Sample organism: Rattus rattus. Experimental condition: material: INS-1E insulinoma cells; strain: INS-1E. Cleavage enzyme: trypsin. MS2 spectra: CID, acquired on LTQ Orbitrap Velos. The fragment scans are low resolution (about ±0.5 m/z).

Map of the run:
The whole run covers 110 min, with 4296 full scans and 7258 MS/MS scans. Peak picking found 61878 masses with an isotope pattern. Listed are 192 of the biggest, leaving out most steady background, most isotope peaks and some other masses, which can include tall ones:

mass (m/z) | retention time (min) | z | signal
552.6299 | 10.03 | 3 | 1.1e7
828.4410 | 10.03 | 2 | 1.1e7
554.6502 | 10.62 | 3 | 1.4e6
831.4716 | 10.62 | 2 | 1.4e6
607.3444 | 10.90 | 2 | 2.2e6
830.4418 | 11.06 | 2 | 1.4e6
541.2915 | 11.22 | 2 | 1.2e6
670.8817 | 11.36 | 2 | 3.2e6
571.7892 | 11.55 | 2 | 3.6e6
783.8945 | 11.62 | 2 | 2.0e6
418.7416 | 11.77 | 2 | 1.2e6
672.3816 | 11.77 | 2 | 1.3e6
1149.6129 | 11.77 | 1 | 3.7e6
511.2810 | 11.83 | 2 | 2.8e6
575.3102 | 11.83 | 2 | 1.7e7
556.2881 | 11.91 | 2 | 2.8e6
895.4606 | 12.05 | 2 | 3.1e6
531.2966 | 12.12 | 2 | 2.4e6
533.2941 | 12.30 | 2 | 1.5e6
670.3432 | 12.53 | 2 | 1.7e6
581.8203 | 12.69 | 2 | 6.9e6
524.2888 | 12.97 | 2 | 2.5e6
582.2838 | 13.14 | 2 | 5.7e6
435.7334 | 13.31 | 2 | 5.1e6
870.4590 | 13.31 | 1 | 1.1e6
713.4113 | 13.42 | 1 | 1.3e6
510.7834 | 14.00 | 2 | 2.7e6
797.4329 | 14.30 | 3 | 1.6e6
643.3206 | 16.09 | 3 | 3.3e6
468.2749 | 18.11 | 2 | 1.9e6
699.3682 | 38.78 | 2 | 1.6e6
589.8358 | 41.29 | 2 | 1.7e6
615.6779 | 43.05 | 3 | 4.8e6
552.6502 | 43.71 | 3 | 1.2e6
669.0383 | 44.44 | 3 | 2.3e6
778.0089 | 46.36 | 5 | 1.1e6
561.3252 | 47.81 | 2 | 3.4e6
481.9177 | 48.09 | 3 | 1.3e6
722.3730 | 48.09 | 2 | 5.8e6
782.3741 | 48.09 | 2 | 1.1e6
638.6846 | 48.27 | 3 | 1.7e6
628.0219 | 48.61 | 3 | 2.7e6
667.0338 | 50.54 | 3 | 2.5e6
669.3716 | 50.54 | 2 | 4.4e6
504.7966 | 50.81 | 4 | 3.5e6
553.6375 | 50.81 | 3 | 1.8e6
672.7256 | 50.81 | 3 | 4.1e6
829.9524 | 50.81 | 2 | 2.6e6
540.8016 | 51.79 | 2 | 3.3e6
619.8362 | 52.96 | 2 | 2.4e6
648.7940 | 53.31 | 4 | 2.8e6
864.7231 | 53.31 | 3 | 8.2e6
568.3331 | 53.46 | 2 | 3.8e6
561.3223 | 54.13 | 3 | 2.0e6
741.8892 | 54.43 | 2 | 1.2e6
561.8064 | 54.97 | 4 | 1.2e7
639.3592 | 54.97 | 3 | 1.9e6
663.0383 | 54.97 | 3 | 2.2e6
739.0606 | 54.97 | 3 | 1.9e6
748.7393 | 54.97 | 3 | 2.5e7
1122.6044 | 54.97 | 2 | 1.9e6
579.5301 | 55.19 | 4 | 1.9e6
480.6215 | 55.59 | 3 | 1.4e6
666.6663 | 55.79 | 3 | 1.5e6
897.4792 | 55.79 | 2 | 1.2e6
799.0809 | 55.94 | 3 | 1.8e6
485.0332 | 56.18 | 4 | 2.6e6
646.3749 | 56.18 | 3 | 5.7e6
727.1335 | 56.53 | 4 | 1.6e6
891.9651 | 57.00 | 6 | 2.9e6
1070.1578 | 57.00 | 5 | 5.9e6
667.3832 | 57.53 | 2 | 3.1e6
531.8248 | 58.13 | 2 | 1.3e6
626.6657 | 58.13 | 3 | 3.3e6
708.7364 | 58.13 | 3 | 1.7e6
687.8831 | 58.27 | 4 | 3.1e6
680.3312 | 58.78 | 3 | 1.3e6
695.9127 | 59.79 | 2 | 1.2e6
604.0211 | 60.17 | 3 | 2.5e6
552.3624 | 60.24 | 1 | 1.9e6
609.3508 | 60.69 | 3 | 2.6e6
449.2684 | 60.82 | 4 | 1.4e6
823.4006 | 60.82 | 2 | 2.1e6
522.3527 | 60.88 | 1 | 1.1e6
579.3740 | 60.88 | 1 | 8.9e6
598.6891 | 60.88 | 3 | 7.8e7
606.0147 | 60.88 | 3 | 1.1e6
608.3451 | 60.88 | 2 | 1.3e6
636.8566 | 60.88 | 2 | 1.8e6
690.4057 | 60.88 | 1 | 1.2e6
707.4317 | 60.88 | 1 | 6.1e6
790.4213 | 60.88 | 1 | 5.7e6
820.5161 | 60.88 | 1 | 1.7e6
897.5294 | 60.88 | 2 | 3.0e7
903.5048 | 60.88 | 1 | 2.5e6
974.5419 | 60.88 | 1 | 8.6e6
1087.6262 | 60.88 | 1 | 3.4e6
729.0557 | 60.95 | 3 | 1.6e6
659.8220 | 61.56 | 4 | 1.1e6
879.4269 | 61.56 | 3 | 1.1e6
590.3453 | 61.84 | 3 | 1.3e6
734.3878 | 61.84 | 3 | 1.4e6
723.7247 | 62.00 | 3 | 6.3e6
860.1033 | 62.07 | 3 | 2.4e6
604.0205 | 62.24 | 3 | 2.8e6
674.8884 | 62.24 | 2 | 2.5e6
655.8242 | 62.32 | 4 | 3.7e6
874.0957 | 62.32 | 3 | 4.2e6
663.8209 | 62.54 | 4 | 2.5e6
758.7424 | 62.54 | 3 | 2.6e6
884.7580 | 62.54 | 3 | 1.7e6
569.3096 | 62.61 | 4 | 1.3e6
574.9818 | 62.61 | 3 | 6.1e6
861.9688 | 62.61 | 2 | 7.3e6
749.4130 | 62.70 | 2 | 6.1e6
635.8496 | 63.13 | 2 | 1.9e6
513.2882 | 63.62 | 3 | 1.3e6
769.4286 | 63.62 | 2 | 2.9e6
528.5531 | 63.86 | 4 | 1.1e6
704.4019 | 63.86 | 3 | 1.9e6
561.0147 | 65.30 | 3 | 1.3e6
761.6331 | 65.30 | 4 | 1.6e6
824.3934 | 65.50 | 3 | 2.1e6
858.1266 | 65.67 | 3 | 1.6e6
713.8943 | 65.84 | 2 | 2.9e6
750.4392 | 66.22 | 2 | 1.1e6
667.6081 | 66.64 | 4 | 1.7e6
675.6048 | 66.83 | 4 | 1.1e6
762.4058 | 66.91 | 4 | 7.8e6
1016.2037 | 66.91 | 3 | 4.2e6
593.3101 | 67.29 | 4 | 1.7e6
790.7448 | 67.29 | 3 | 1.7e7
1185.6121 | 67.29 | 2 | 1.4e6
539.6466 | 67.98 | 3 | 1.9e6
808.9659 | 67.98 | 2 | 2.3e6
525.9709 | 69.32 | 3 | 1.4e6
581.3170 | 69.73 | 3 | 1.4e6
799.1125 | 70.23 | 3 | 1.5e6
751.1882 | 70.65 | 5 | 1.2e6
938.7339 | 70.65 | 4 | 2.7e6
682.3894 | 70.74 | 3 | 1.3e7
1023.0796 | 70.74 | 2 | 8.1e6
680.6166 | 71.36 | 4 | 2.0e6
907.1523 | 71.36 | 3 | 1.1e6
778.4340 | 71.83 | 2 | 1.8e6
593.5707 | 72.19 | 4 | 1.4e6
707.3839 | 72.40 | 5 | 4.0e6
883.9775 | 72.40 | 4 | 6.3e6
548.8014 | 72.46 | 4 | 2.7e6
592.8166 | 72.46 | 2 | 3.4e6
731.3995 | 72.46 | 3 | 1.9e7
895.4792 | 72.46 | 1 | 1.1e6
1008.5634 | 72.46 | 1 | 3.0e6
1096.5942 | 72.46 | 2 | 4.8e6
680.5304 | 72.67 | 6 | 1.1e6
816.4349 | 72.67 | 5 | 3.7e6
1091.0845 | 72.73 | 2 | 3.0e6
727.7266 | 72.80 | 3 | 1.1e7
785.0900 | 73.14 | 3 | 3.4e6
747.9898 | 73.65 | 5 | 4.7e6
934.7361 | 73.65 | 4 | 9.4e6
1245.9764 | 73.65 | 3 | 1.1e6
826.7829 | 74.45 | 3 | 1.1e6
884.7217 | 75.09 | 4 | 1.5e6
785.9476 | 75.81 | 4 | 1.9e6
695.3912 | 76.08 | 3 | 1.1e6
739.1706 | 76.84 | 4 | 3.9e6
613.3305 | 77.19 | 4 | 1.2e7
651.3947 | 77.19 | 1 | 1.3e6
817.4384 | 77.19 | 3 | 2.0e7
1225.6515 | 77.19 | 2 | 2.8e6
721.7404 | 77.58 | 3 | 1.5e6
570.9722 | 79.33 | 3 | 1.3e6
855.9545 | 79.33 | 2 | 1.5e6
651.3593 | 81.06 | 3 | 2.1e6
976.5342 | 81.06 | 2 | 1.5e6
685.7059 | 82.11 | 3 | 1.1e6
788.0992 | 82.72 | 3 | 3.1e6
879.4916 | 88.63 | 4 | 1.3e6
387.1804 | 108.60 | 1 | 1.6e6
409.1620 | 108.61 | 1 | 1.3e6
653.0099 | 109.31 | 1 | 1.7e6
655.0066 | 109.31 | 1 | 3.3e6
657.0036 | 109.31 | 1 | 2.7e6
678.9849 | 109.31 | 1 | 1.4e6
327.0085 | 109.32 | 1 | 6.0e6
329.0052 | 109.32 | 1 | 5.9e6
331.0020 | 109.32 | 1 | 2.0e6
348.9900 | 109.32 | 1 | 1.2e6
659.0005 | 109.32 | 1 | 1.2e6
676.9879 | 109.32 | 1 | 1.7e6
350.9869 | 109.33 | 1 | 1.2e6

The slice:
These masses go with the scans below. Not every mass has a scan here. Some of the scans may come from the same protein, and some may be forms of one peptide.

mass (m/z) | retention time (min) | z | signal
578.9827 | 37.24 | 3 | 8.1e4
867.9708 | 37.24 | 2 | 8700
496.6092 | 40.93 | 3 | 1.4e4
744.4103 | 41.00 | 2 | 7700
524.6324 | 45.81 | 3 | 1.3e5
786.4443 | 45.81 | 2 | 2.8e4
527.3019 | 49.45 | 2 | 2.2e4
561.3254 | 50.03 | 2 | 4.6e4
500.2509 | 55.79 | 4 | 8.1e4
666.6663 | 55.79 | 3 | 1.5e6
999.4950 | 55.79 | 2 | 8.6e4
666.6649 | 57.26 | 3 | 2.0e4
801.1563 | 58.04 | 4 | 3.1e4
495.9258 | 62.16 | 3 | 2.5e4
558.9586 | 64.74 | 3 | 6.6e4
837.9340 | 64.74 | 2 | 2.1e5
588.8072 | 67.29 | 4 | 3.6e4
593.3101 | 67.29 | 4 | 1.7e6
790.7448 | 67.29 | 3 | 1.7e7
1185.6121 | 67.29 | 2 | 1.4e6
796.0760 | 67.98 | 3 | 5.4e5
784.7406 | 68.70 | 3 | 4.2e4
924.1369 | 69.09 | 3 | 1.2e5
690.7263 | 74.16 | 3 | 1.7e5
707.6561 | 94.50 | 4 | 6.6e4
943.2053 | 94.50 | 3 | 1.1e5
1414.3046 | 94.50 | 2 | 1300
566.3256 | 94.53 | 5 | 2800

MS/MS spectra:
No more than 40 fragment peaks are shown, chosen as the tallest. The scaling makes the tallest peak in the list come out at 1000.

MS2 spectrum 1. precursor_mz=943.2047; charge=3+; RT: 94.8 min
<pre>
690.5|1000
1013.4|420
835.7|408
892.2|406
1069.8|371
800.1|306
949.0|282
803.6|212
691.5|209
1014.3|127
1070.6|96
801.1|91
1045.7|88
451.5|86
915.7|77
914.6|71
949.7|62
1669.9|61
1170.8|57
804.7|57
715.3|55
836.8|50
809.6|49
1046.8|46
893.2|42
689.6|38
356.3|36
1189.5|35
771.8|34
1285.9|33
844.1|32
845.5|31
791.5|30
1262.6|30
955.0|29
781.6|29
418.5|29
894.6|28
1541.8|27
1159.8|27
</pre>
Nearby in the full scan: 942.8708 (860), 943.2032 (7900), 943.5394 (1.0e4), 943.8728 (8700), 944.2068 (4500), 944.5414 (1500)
Assignment: [+304.2054]-LYNNITFEELGALLEIPAAK[+304.2054] (prob. 90%)
Ions assigned:
- b1, 418.5
- y1, 451.5
- y4, 690.5
- y4 M+1, 691.5
- a4, 781.6
- b11++, 800.1
- y5, 803.6
- y5 M+1, 804.7
- b4, 809.6
- b12++, 835.7
- b13++, 892.2
- y6-H2O, 914.6
- y6-NH3, 915.7
- b14++, 949.0
- b15++, 1013.4
- y7, 1045.7
- y7 M+1, 1046.8
- b16++, 1069.8
- b7, 1170.8
- b19++, 1189.5
- b10, 1541.8
- b12, 1669.9

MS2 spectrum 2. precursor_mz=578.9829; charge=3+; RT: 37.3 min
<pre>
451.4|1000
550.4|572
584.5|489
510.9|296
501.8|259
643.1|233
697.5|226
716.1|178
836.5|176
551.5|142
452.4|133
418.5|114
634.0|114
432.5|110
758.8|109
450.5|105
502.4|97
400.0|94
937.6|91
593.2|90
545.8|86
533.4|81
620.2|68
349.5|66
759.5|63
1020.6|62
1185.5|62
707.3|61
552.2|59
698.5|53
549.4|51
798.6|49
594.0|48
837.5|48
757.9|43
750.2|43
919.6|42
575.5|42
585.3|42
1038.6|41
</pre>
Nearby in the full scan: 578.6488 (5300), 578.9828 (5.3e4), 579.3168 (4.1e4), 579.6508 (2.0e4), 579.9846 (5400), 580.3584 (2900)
Assignment: [+304.2054]-LDSSETTM[+15.9949]VK[+304.2054] (prob. 99%)
Ions assigned:
- y3++, 349.5
- y4++, 400.0
- b1, 418.5
- y5++, 450.5
- y1, 451.4
- y1 M+1, 452.4
- b7-H2O++, 510.9
- b2, 533.4
- y7-H2O++, 549.4
- y2, 550.4
- y2 M+1, 551.5
- b8-H2O++, 584.5
- b9-H2O++, 634.0
- b9++, 643.1
- y3, 697.5
- y3 M+1, 698.5
- b4, 707.3
- y4, 798.6
- b5, 836.5
- b5 M+1, 837.5
- b6-H2O, 919.6
- b6, 937.6
- b7-H2O, 1020.6
- b7, 1038.6
- b8, 1185.5

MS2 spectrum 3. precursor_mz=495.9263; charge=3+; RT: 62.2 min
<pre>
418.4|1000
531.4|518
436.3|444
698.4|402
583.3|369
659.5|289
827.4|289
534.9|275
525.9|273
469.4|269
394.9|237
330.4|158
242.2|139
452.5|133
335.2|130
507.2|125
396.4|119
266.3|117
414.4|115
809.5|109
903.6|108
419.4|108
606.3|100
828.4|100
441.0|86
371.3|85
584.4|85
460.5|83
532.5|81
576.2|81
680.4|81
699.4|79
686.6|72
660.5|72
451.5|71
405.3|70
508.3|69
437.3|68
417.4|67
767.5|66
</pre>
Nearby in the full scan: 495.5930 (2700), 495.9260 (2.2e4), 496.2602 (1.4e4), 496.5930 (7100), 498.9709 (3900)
Assignment: [+304.2054]-ILQEDFTC[+57.0215]R (prob. 99%)
Ions assigned:
- y2, 335.2
- b4++, 394.9
- y6-H2O++, 405.3
- y6++, 414.4
- b1, 418.4
- b1 M+1, 419.4
- y3, 436.3
- y3 M+1, 437.3
- b5++, 452.5
- y7-H2O++, 469.4
- b6++ or y8-H2O++, 525.9
- b2, 531.4
- b2 M+1, 532.5
- y8++, 534.9
- b7++, 576.2
- y4, 583.3
- y4 M+1, 584.4
- b3, 659.5
- b3 M+1, 660.5
- y5-H2O, 680.4
- y5, 698.4
- y5 M+1, 699.4
- y6, 827.4
- y6 M+1, 828.4
- b5, 903.6

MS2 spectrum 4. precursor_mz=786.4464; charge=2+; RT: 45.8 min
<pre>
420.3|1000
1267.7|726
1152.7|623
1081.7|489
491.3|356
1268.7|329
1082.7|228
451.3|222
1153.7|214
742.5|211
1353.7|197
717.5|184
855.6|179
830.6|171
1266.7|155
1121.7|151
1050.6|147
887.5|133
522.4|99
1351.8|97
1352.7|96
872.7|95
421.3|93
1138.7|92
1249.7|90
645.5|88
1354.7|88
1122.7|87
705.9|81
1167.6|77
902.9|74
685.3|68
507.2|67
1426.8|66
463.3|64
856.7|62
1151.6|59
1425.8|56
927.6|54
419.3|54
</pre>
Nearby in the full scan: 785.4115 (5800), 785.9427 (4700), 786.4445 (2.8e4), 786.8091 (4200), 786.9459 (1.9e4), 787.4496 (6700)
Assignment: [+304.2054]-DAPELGYAK[+304.2054] (prob. 99%)
Ions assigned:
- b1, 420.3
- b1 M+1, 421.3
- y1, 451.3
- a2, 463.3
- b2, 491.3
- y2, 522.4
- b4, 717.5
- y4, 742.5
- b5, 830.6
- y5, 855.6
- y5 M+1, 856.7
- b6, 887.5
- b7, 1050.6
- y7, 1081.7
- y7 M+1, 1082.7
- b8, 1121.7
- b8 M+1, 1122.7
- y8, 1152.7
- y8 M+1, 1153.7

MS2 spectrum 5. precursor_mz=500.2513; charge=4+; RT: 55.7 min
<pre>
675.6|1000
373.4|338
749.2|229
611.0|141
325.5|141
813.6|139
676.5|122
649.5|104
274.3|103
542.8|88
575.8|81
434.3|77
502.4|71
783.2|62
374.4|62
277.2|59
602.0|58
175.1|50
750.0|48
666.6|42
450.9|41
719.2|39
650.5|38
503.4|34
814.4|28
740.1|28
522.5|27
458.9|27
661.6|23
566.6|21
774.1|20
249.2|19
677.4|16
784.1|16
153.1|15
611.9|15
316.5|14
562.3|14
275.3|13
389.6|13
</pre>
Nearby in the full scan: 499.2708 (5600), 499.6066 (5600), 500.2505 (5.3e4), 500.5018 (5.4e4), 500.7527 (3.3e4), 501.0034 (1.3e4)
Assignment: [+304.2054]-EGADFHTSAEFEVVR (prob. 99%)
Ions assigned:
- y1, 175.1
- y2, 274.3
- y5++, 325.5
- y3, 373.4
- y3 M+1, 374.4
- b1, 434.3
- y4, 502.4
- b9-H2O++, 602.0
- b9++, 611.0
- y5, 649.5
- y5 M+1, 650.5
- y11++, 661.6
- b10++, 675.6
- y12++, 719.2
- b11-H2O++, 740.1
- b11++, 749.2
- y14-H2O++, 774.1
- y14++, 783.2
- b12++, 813.6

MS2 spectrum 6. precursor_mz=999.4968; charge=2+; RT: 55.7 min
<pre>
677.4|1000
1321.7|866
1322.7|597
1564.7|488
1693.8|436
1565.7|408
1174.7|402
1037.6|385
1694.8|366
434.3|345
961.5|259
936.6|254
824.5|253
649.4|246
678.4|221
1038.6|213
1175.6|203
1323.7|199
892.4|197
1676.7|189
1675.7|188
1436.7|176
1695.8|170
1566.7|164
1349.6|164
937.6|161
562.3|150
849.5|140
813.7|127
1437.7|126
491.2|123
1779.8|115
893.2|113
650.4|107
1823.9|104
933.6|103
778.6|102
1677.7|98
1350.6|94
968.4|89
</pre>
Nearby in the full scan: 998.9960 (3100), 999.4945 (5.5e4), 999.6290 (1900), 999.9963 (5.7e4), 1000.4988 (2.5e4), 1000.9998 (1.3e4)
Same neutral mass as scan 5, at another charge and at about the same time. Shared peaks include that scan's b1, b12++ and y5.
Assignment: [+304.2054]-EGADFHTSAEFEVVR (prob. 99%)
Ions assigned:
- b1, 434.3
- b2, 491.2
- b3, 562.3
- y5, 649.4
- y5 M+1, 650.4
- b4, 677.4
- b4 M+1, 678.4
- y6, 778.6
- b12++, 813.7
- b5, 824.5
- y7, 849.5
- a6, 933.6
- y8, 936.6
- y8 M+1, 937.6
- b6, 961.5
- y9, 1037.6
- y9 M+1, 1038.6
- y10, 1174.7
- y10 M+1, 1175.6
- y11, 1321.7
- y11 M+1, 1322.7
- b10, 1349.6
- b10 M+1, 1350.6
- y12, 1436.7
- y12 M+1, 1437.7
- y14, 1564.7
- y14 M+1, 1565.7
- b14, 1823.9

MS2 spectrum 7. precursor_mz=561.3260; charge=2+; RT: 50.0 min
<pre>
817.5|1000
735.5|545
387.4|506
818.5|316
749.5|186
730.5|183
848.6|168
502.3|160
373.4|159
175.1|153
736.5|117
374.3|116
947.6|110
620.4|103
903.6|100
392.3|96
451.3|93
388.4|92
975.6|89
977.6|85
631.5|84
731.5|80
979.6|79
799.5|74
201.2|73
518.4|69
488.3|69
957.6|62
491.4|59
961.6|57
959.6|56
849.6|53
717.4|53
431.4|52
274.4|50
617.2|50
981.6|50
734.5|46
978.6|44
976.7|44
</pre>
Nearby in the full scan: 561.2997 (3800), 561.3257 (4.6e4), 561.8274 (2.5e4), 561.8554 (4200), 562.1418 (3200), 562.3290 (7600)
Assignment: [+304.2054]-SVEDLVR (prob. 90%)
Ions assigned:
- y1, 175.1
- y2, 274.4
- y3, 387.4
- y3 M+1, 388.4
- b1, 392.3
- b2, 491.4
- y4, 502.3
- b3, 620.4
- y5, 631.5
- b4-H2O, 717.4
- y6, 730.5
- y6 M+1, 731.5
- b4, 735.5
- b4 M+1, 736.5
- b5, 848.6
- b5 M+1, 849.6
- b6, 947.6

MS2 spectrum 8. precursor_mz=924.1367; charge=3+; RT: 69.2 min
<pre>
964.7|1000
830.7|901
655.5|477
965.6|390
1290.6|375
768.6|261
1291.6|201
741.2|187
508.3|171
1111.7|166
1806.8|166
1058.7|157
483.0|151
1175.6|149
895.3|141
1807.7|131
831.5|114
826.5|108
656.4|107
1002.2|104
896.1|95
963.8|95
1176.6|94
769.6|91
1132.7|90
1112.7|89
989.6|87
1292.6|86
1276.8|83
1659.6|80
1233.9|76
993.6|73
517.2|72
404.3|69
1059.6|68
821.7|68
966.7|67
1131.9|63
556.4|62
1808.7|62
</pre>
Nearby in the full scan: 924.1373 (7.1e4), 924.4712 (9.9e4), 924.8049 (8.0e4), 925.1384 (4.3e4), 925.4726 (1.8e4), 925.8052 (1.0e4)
Assignment: [+304.2054]-VQFM[+15.9949]YGEDPSNAM[+15.9949]PVIFGK[+304.2054] (prob. 99%)
Ions assigned:
- b1, 404.3
- y6++, 483.0
- y2, 508.3
- y7++, 556.4
- y3, 655.5
- y3 M+1, 656.4
- y11++, 741.2
- y4, 768.6
- y4 M+1, 769.6
- b4, 826.5
- b12++, 830.7
- y6, 964.7
- y6 M+1, 965.6
- b5, 989.6
- b15++, 1002.2
- b16++, 1058.7
- y7, 1111.7
- y7 M+1, 1112.7
- b17++, 1131.9
- b7, 1175.6
- b7 M+1, 1176.6
- b8, 1290.6
- b8 M+1, 1291.6
- b13, 1806.8
- b13 M+1, 1807.7

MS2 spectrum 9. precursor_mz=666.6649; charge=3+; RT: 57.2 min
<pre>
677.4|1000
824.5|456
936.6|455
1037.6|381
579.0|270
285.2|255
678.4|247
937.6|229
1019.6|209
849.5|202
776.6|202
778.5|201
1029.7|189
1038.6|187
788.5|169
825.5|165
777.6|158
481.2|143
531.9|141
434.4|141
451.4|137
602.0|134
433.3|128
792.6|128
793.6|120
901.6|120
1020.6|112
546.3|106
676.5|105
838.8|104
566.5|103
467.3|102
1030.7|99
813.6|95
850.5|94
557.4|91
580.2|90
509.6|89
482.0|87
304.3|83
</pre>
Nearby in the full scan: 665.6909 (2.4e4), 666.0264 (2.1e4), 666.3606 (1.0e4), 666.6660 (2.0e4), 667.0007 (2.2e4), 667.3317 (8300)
The same neutral mass as scan 6, in a different charge state, but 2 min later. Shared peaks include scan 6's b1, b4, b5, b12++, y6, y7, y8 and y9.
Assignment: [+304.2054]-EGADFHTSAEFEVVR (prob. 99%)
Ions assigned:
- b1, 434.4
- b7++, 531.9
- b8-H2O++, 566.5
- y10-H2O++, 579.0
- b9-H2O++, 602.0
- b4, 677.4
- b4 M+1, 678.4
- y6, 778.5
- b12++, 813.6
- b5, 824.5
- b5 M+1, 825.5
- y7, 849.5
- y7 M+1, 850.5
- y8, 936.6
- y8 M+1, 937.6
- y9-H2O, 1019.6
- y9-H2O M+1, 1020.6
- y9, 1037.6
- y9 M+1, 1038.6

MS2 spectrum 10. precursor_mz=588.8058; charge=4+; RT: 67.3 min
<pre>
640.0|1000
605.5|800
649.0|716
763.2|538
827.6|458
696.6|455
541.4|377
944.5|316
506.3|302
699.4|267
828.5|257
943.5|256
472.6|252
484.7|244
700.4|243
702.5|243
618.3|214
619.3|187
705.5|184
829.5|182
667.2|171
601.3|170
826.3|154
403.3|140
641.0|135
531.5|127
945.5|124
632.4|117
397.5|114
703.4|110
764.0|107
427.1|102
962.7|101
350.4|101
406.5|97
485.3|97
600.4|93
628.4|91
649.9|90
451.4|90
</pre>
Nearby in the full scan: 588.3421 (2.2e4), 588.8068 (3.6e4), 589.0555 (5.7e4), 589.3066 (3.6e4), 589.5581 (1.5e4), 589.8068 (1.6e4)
Assignment: [+304.2054]-SNPVHEIQSLDEVT[-18.0106]NLDR (prob. 30%); else [+304.2054]-SNPVHEIQSLDE[-18.0106]VTNLDR (prob. 25%); else [+304.2054]-SNPVHEIQSLDEVTNLD[-18.0106]R (prob. 5%)
The fragments leave the site open.
Ions assigned, taking the likeliest candidate:
- y6++, 350.4
- y3, 403.3
- b6++, 484.7
- b2, 506.3
- b7++, 541.4
- y5, 600.4
- b8++, 605.5
- b9-H2O++, 640.0
- b9++, 649.0
- b10-H2O++, 696.6
- y6, 699.4
- b4, 702.5
- b4 M+1, 703.4
- b10++, 705.5
- b11++, 763.2
- y14++, 826.3
- b12++, 827.6
- y7, 828.5
- y8, 943.5

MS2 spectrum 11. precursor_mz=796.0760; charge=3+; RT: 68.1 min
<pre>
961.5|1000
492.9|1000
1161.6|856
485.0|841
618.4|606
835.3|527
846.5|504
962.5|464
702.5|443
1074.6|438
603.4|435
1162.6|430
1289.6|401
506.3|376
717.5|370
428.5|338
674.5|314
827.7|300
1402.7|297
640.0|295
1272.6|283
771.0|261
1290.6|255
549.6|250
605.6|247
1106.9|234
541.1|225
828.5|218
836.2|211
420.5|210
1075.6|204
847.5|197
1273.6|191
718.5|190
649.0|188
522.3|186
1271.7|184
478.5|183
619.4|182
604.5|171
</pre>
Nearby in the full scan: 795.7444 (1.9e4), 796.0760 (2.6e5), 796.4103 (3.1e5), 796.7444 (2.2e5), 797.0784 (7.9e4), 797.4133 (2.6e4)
Assignment: no confident match

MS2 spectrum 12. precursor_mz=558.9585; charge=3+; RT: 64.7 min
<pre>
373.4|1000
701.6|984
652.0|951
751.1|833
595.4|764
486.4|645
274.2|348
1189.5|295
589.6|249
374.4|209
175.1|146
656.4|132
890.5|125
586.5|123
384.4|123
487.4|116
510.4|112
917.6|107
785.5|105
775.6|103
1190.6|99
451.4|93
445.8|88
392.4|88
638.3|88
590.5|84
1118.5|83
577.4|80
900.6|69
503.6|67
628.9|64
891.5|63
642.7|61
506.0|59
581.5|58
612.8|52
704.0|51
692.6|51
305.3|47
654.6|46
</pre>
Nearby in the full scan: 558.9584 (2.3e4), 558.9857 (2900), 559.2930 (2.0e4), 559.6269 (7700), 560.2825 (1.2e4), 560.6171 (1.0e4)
Assignment: [+304.2054]-SYTEDW[+31.9898]AIVVR (prob. 85%)
Ions assigned:
- y1, 175.1
- y2, 274.2
- y3, 373.4
- y3 M+1, 374.4
- b1, 392.4
- y7++, 445.8
- y4, 486.4
- y4 M+1, 487.4
- y8++, 510.4
- b7-H2O++, 586.5
- b7++, 595.4
- b3-H2O, 638.3
- b8++, 652.0
- b3, 656.4
- b9-H2O++, 692.6
- b9++, 701.6
- b10++, 751.1
- y6, 775.6
- b4, 785.5
- y7, 890.5
- y7 M+1, 891.5
- b5, 900.6
- b6, 1118.5
- b7, 1189.5
- b7 M+1, 1190.6

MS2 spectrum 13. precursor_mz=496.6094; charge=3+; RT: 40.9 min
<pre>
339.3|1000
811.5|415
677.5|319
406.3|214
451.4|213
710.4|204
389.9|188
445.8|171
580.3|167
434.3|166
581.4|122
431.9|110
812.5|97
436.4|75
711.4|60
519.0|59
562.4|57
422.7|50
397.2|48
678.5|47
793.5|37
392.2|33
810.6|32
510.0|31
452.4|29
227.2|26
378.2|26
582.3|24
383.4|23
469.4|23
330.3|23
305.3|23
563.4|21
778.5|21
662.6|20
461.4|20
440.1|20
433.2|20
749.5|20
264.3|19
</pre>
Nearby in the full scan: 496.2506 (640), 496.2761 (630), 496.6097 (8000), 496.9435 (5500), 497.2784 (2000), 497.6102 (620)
Assignment: [+304.2054]-EFETPEK[+304.2054] (prob. 99%)
Ions assigned:
- y3++, 339.3
- y4++, 389.9
- b4-H2O++, 397.2
- a1 or b4++, 406.3
- b1, 434.3
- y1, 451.4
- y1 M+1, 452.4
- y2-H2O, 562.4
- y2, 580.3
- y3, 677.5
- y3 M+1, 678.5
- b3, 710.4
- b3 M+1, 711.4
- y4, 778.5
- b4-H2O, 793.5
- b4, 811.5
- b4 M+1, 812.5

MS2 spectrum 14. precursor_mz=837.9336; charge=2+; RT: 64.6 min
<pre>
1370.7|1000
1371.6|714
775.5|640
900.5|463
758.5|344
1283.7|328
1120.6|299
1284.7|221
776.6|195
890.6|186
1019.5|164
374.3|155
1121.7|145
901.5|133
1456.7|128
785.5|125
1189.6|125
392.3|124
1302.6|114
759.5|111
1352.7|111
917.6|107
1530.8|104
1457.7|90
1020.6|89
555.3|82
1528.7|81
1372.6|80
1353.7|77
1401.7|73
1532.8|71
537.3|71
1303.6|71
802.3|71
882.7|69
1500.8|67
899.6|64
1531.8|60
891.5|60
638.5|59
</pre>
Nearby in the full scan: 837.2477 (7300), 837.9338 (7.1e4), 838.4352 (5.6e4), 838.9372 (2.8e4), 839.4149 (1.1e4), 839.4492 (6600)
Same neutral mass as scan 12, in a different charge state and at about the same time. The peaks in common include scan 12's b1, b4, b5, b7, y6 and y7.
Assignment: [+304.2054]-SYTEDW[+31.9898]AIVVR (prob. 90%)
Ions assigned:
- b1, 392.3
- b2-H2O, 537.3
- b2, 555.3
- b3-H2O, 638.5
- y6-NH3, 758.5
- y6-NH3 M+1, 759.5
- y6, 775.5
- y6 M+1, 776.6
- b4, 785.5
- y7, 890.6
- y7 M+1, 891.5
- b5, 900.5
- b5 M+1, 901.5
- y8, 1019.5
- y8 M+1, 1020.6
- y9, 1120.6
- y9 M+1, 1121.7
- b7, 1189.6
- y10, 1283.7
- b8, 1302.6
- b8 M+1, 1303.6
- b9, 1401.7
- b10, 1500.8

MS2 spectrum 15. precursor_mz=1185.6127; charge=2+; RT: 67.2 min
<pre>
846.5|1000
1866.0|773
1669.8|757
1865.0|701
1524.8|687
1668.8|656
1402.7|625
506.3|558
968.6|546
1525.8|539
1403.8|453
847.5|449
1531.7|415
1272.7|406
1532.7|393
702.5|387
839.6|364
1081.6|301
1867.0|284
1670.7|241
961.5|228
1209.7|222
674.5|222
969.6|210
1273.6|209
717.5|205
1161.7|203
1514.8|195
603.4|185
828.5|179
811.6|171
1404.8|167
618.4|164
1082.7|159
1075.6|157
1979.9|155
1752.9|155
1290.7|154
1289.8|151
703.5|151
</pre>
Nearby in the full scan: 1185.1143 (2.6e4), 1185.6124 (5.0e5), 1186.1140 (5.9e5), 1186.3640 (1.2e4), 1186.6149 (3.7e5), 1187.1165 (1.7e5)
Assignment: [+304.2054]-SNPVHEIQSLDEVTNLDR (prob. 99%)
Ions assigned:
- b2, 506.3
- b3, 603.4
- y5, 618.4
- a4, 674.5
- b4, 702.5
- b4 M+1, 703.5
- y6, 717.5
- a5, 811.6
- y7-H2O, 828.5
- b5, 839.6
- y7, 846.5
- y7 M+1, 847.5
- y8, 961.5
- b6, 968.6
- b6 M+1, 969.6
- b7, 1081.6
- b7 M+1, 1082.7
- y10, 1161.7
- b8, 1209.7
- y11, 1289.8
- y11 M+1, 1290.7
- y12, 1402.7
- y12 M+1, 1403.8
- y13-NH3, 1514.8
- b11, 1524.8
- b11 M+1, 1525.8
- y13, 1531.7
- y13 M+1, 1532.7
- y14, 1668.8
- y14 M+1, 1669.8
- b13, 1752.9
- y16, 1865.0
- y16 M+1, 1866.0

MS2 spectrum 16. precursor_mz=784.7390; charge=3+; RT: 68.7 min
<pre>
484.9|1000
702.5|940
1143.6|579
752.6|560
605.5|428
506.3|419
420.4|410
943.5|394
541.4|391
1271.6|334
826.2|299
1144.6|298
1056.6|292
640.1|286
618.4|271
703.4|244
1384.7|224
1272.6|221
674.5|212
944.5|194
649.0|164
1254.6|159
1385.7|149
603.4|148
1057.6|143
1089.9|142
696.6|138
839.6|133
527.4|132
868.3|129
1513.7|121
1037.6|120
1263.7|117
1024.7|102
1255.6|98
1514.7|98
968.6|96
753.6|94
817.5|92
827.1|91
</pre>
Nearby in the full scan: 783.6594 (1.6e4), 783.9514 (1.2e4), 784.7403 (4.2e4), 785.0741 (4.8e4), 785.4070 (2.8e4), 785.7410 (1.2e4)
Against scan 15, the neutral mass is about 18.02 Da lighter. The peaks in common include that scan's b2, b3, b4, b5, b6 and y5. Moved by the same mass: that scan's y8 to 943.5, y10 to 1143.6, y11 to 1271.6, y12 to 1384.7, y13 to 1513.7.
Assignment: [+304.2054]-SNPVHEIQSLD[-18.0106]EVTNLDR (prob. 55%); else [+304.2054]-SNPVHEIQSLDE[-18.0106]VTNLDR (prob. 15%); else [+304.2054]-SNPVHEIQS[-18.0106]LDEVTNLDR (prob. 10%)
The fragments leave the site open.
Ions assigned, taking the likeliest candidate:
- b5++, 420.4
- b6++, 484.9
- b2, 506.3
- b7++, 541.4
- b3, 603.4
- b8++, 605.5
- y5, 618.4
- b9-H2O++, 640.1
- b9++, 649.0
- a4, 674.5
- b10-H2O++, 696.6
- b4, 702.5
- b4 M+1, 703.4
- y14++, 826.2
- b5, 839.6
- b13++, 868.3
- y8, 943.5
- y8 M+1, 944.5
- b6, 968.6
- y9, 1056.6
- y9 M+1, 1057.6
- b17++, 1089.9
- y10, 1143.6
- y10 M+1, 1144.6
- y11, 1271.6
- y11 M+1, 1272.6
- y12, 1384.7
- y12 M+1, 1385.7
- y13, 1513.7
- y13 M+1, 1514.7

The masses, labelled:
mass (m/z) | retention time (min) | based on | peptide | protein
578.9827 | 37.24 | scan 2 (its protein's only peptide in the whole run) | [+304.2054]-LDSSETTM[+15.9949]VK[+304.2054] | Sae1 (rests on one peptide)
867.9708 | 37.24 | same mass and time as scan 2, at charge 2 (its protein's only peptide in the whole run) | [+304.2054]-LDSSETTM[+15.9949]VK[+304.2054] | Sae1 (rests on one peptide)
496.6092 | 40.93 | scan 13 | [+304.2054]-EFETPEK[+304.2054] | Nop58
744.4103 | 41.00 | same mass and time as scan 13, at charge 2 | [+304.2054]-EFETPEK[+304.2054] | Nop58
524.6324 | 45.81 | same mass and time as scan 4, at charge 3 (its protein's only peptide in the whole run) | [+304.2054]-DAPELGYAK[+304.2054] | Nploc4 (rests on one peptide)
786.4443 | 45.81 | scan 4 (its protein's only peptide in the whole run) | [+304.2054]-DAPELGYAK[+304.2054] | Nploc4 (rests on one peptide)
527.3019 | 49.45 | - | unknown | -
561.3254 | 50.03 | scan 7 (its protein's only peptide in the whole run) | [+304.2054]-SVEDLVR | Eepd1 (rests on one peptide)
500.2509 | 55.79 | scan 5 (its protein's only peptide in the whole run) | [+304.2054]-EGADFHTSAEFEVVR | Actr1b (rests on one peptide)
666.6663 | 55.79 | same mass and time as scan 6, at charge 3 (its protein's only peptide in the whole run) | [+304.2054]-EGADFHTSAEFEVVR | Actr1b (rests on one peptide)
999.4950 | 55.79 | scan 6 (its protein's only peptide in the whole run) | [+304.2054]-EGADFHTSAEFEVVR | Actr1b (rests on one peptide)
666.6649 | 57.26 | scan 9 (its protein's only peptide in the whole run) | [+304.2054]-EGADFHTSAEFEVVR | Actr1b (rests on one peptide)
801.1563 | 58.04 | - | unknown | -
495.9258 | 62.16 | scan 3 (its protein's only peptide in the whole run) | [+304.2054]-ILQEDFTC[+57.0215]R | Lrp1 (rests on one peptide)
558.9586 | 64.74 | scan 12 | [+304.2054]-SYTEDW[+31.9898]AIVVR | Dock7
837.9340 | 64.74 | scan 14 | [+304.2054]-SYTEDW[+31.9898]AIVVR | Dock7
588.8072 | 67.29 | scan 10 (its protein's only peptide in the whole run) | [+304.2054]-SNPVHEIQSLDEVT[-18.0106]NLDR (only a guess) | Erp44, if the peptide is right (rests on one peptide)
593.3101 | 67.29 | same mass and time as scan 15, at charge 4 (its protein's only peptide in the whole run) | [+304.2054]-SNPVHEIQSLDEVTNLDR | Erp44 (rests on one peptide)
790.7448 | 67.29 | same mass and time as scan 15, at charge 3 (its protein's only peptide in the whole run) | [+304.2054]-SNPVHEIQSLDEVTNLDR | Erp44 (rests on one peptide)
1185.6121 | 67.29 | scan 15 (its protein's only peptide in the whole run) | [+304.2054]-SNPVHEIQSLDEVTNLDR | Erp44 (rests on one peptide)
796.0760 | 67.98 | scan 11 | unknown | -
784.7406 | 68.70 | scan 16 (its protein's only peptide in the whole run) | [+304.2054]-SNPVHEIQSLD[-18.0106]EVTNLDR (uncertain) | Erp44, if the peptide is right (rests on one peptide)
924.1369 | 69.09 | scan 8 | [+304.2054]-VQFM[+15.9949]YGEDPSNAM[+15.9949]PVIFGK[+304.2054] | Dock7
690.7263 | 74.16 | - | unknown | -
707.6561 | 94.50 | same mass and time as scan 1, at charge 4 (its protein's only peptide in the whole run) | [+304.2054]-LYNNITFEELGALLEIPAAK[+304.2054] | Cops4 (rests on one peptide)
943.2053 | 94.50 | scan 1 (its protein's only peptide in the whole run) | [+304.2054]-LYNNITFEELGALLEIPAAK[+304.2054] | Cops4 (rests on one peptide)
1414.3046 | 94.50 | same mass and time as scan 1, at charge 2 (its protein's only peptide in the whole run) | [+304.2054]-LYNNITFEELGALLEIPAAK[+304.2054] | Cops4 (rests on one peptide)
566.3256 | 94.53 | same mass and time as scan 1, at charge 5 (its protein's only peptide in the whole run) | [+304.2054]-LYNNITFEELGALLEIPAAK[+304.2054] | Cops4 (rests on one peptide)

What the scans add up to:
- Scans 8, 12 and 14: 2 peptides of Dedicator of cytokinesis 7 (Dock7, A0A8I6ACL2, Rattus norvegicus). These scans cover residues 119-129 and 587-605 of its 2131 residues.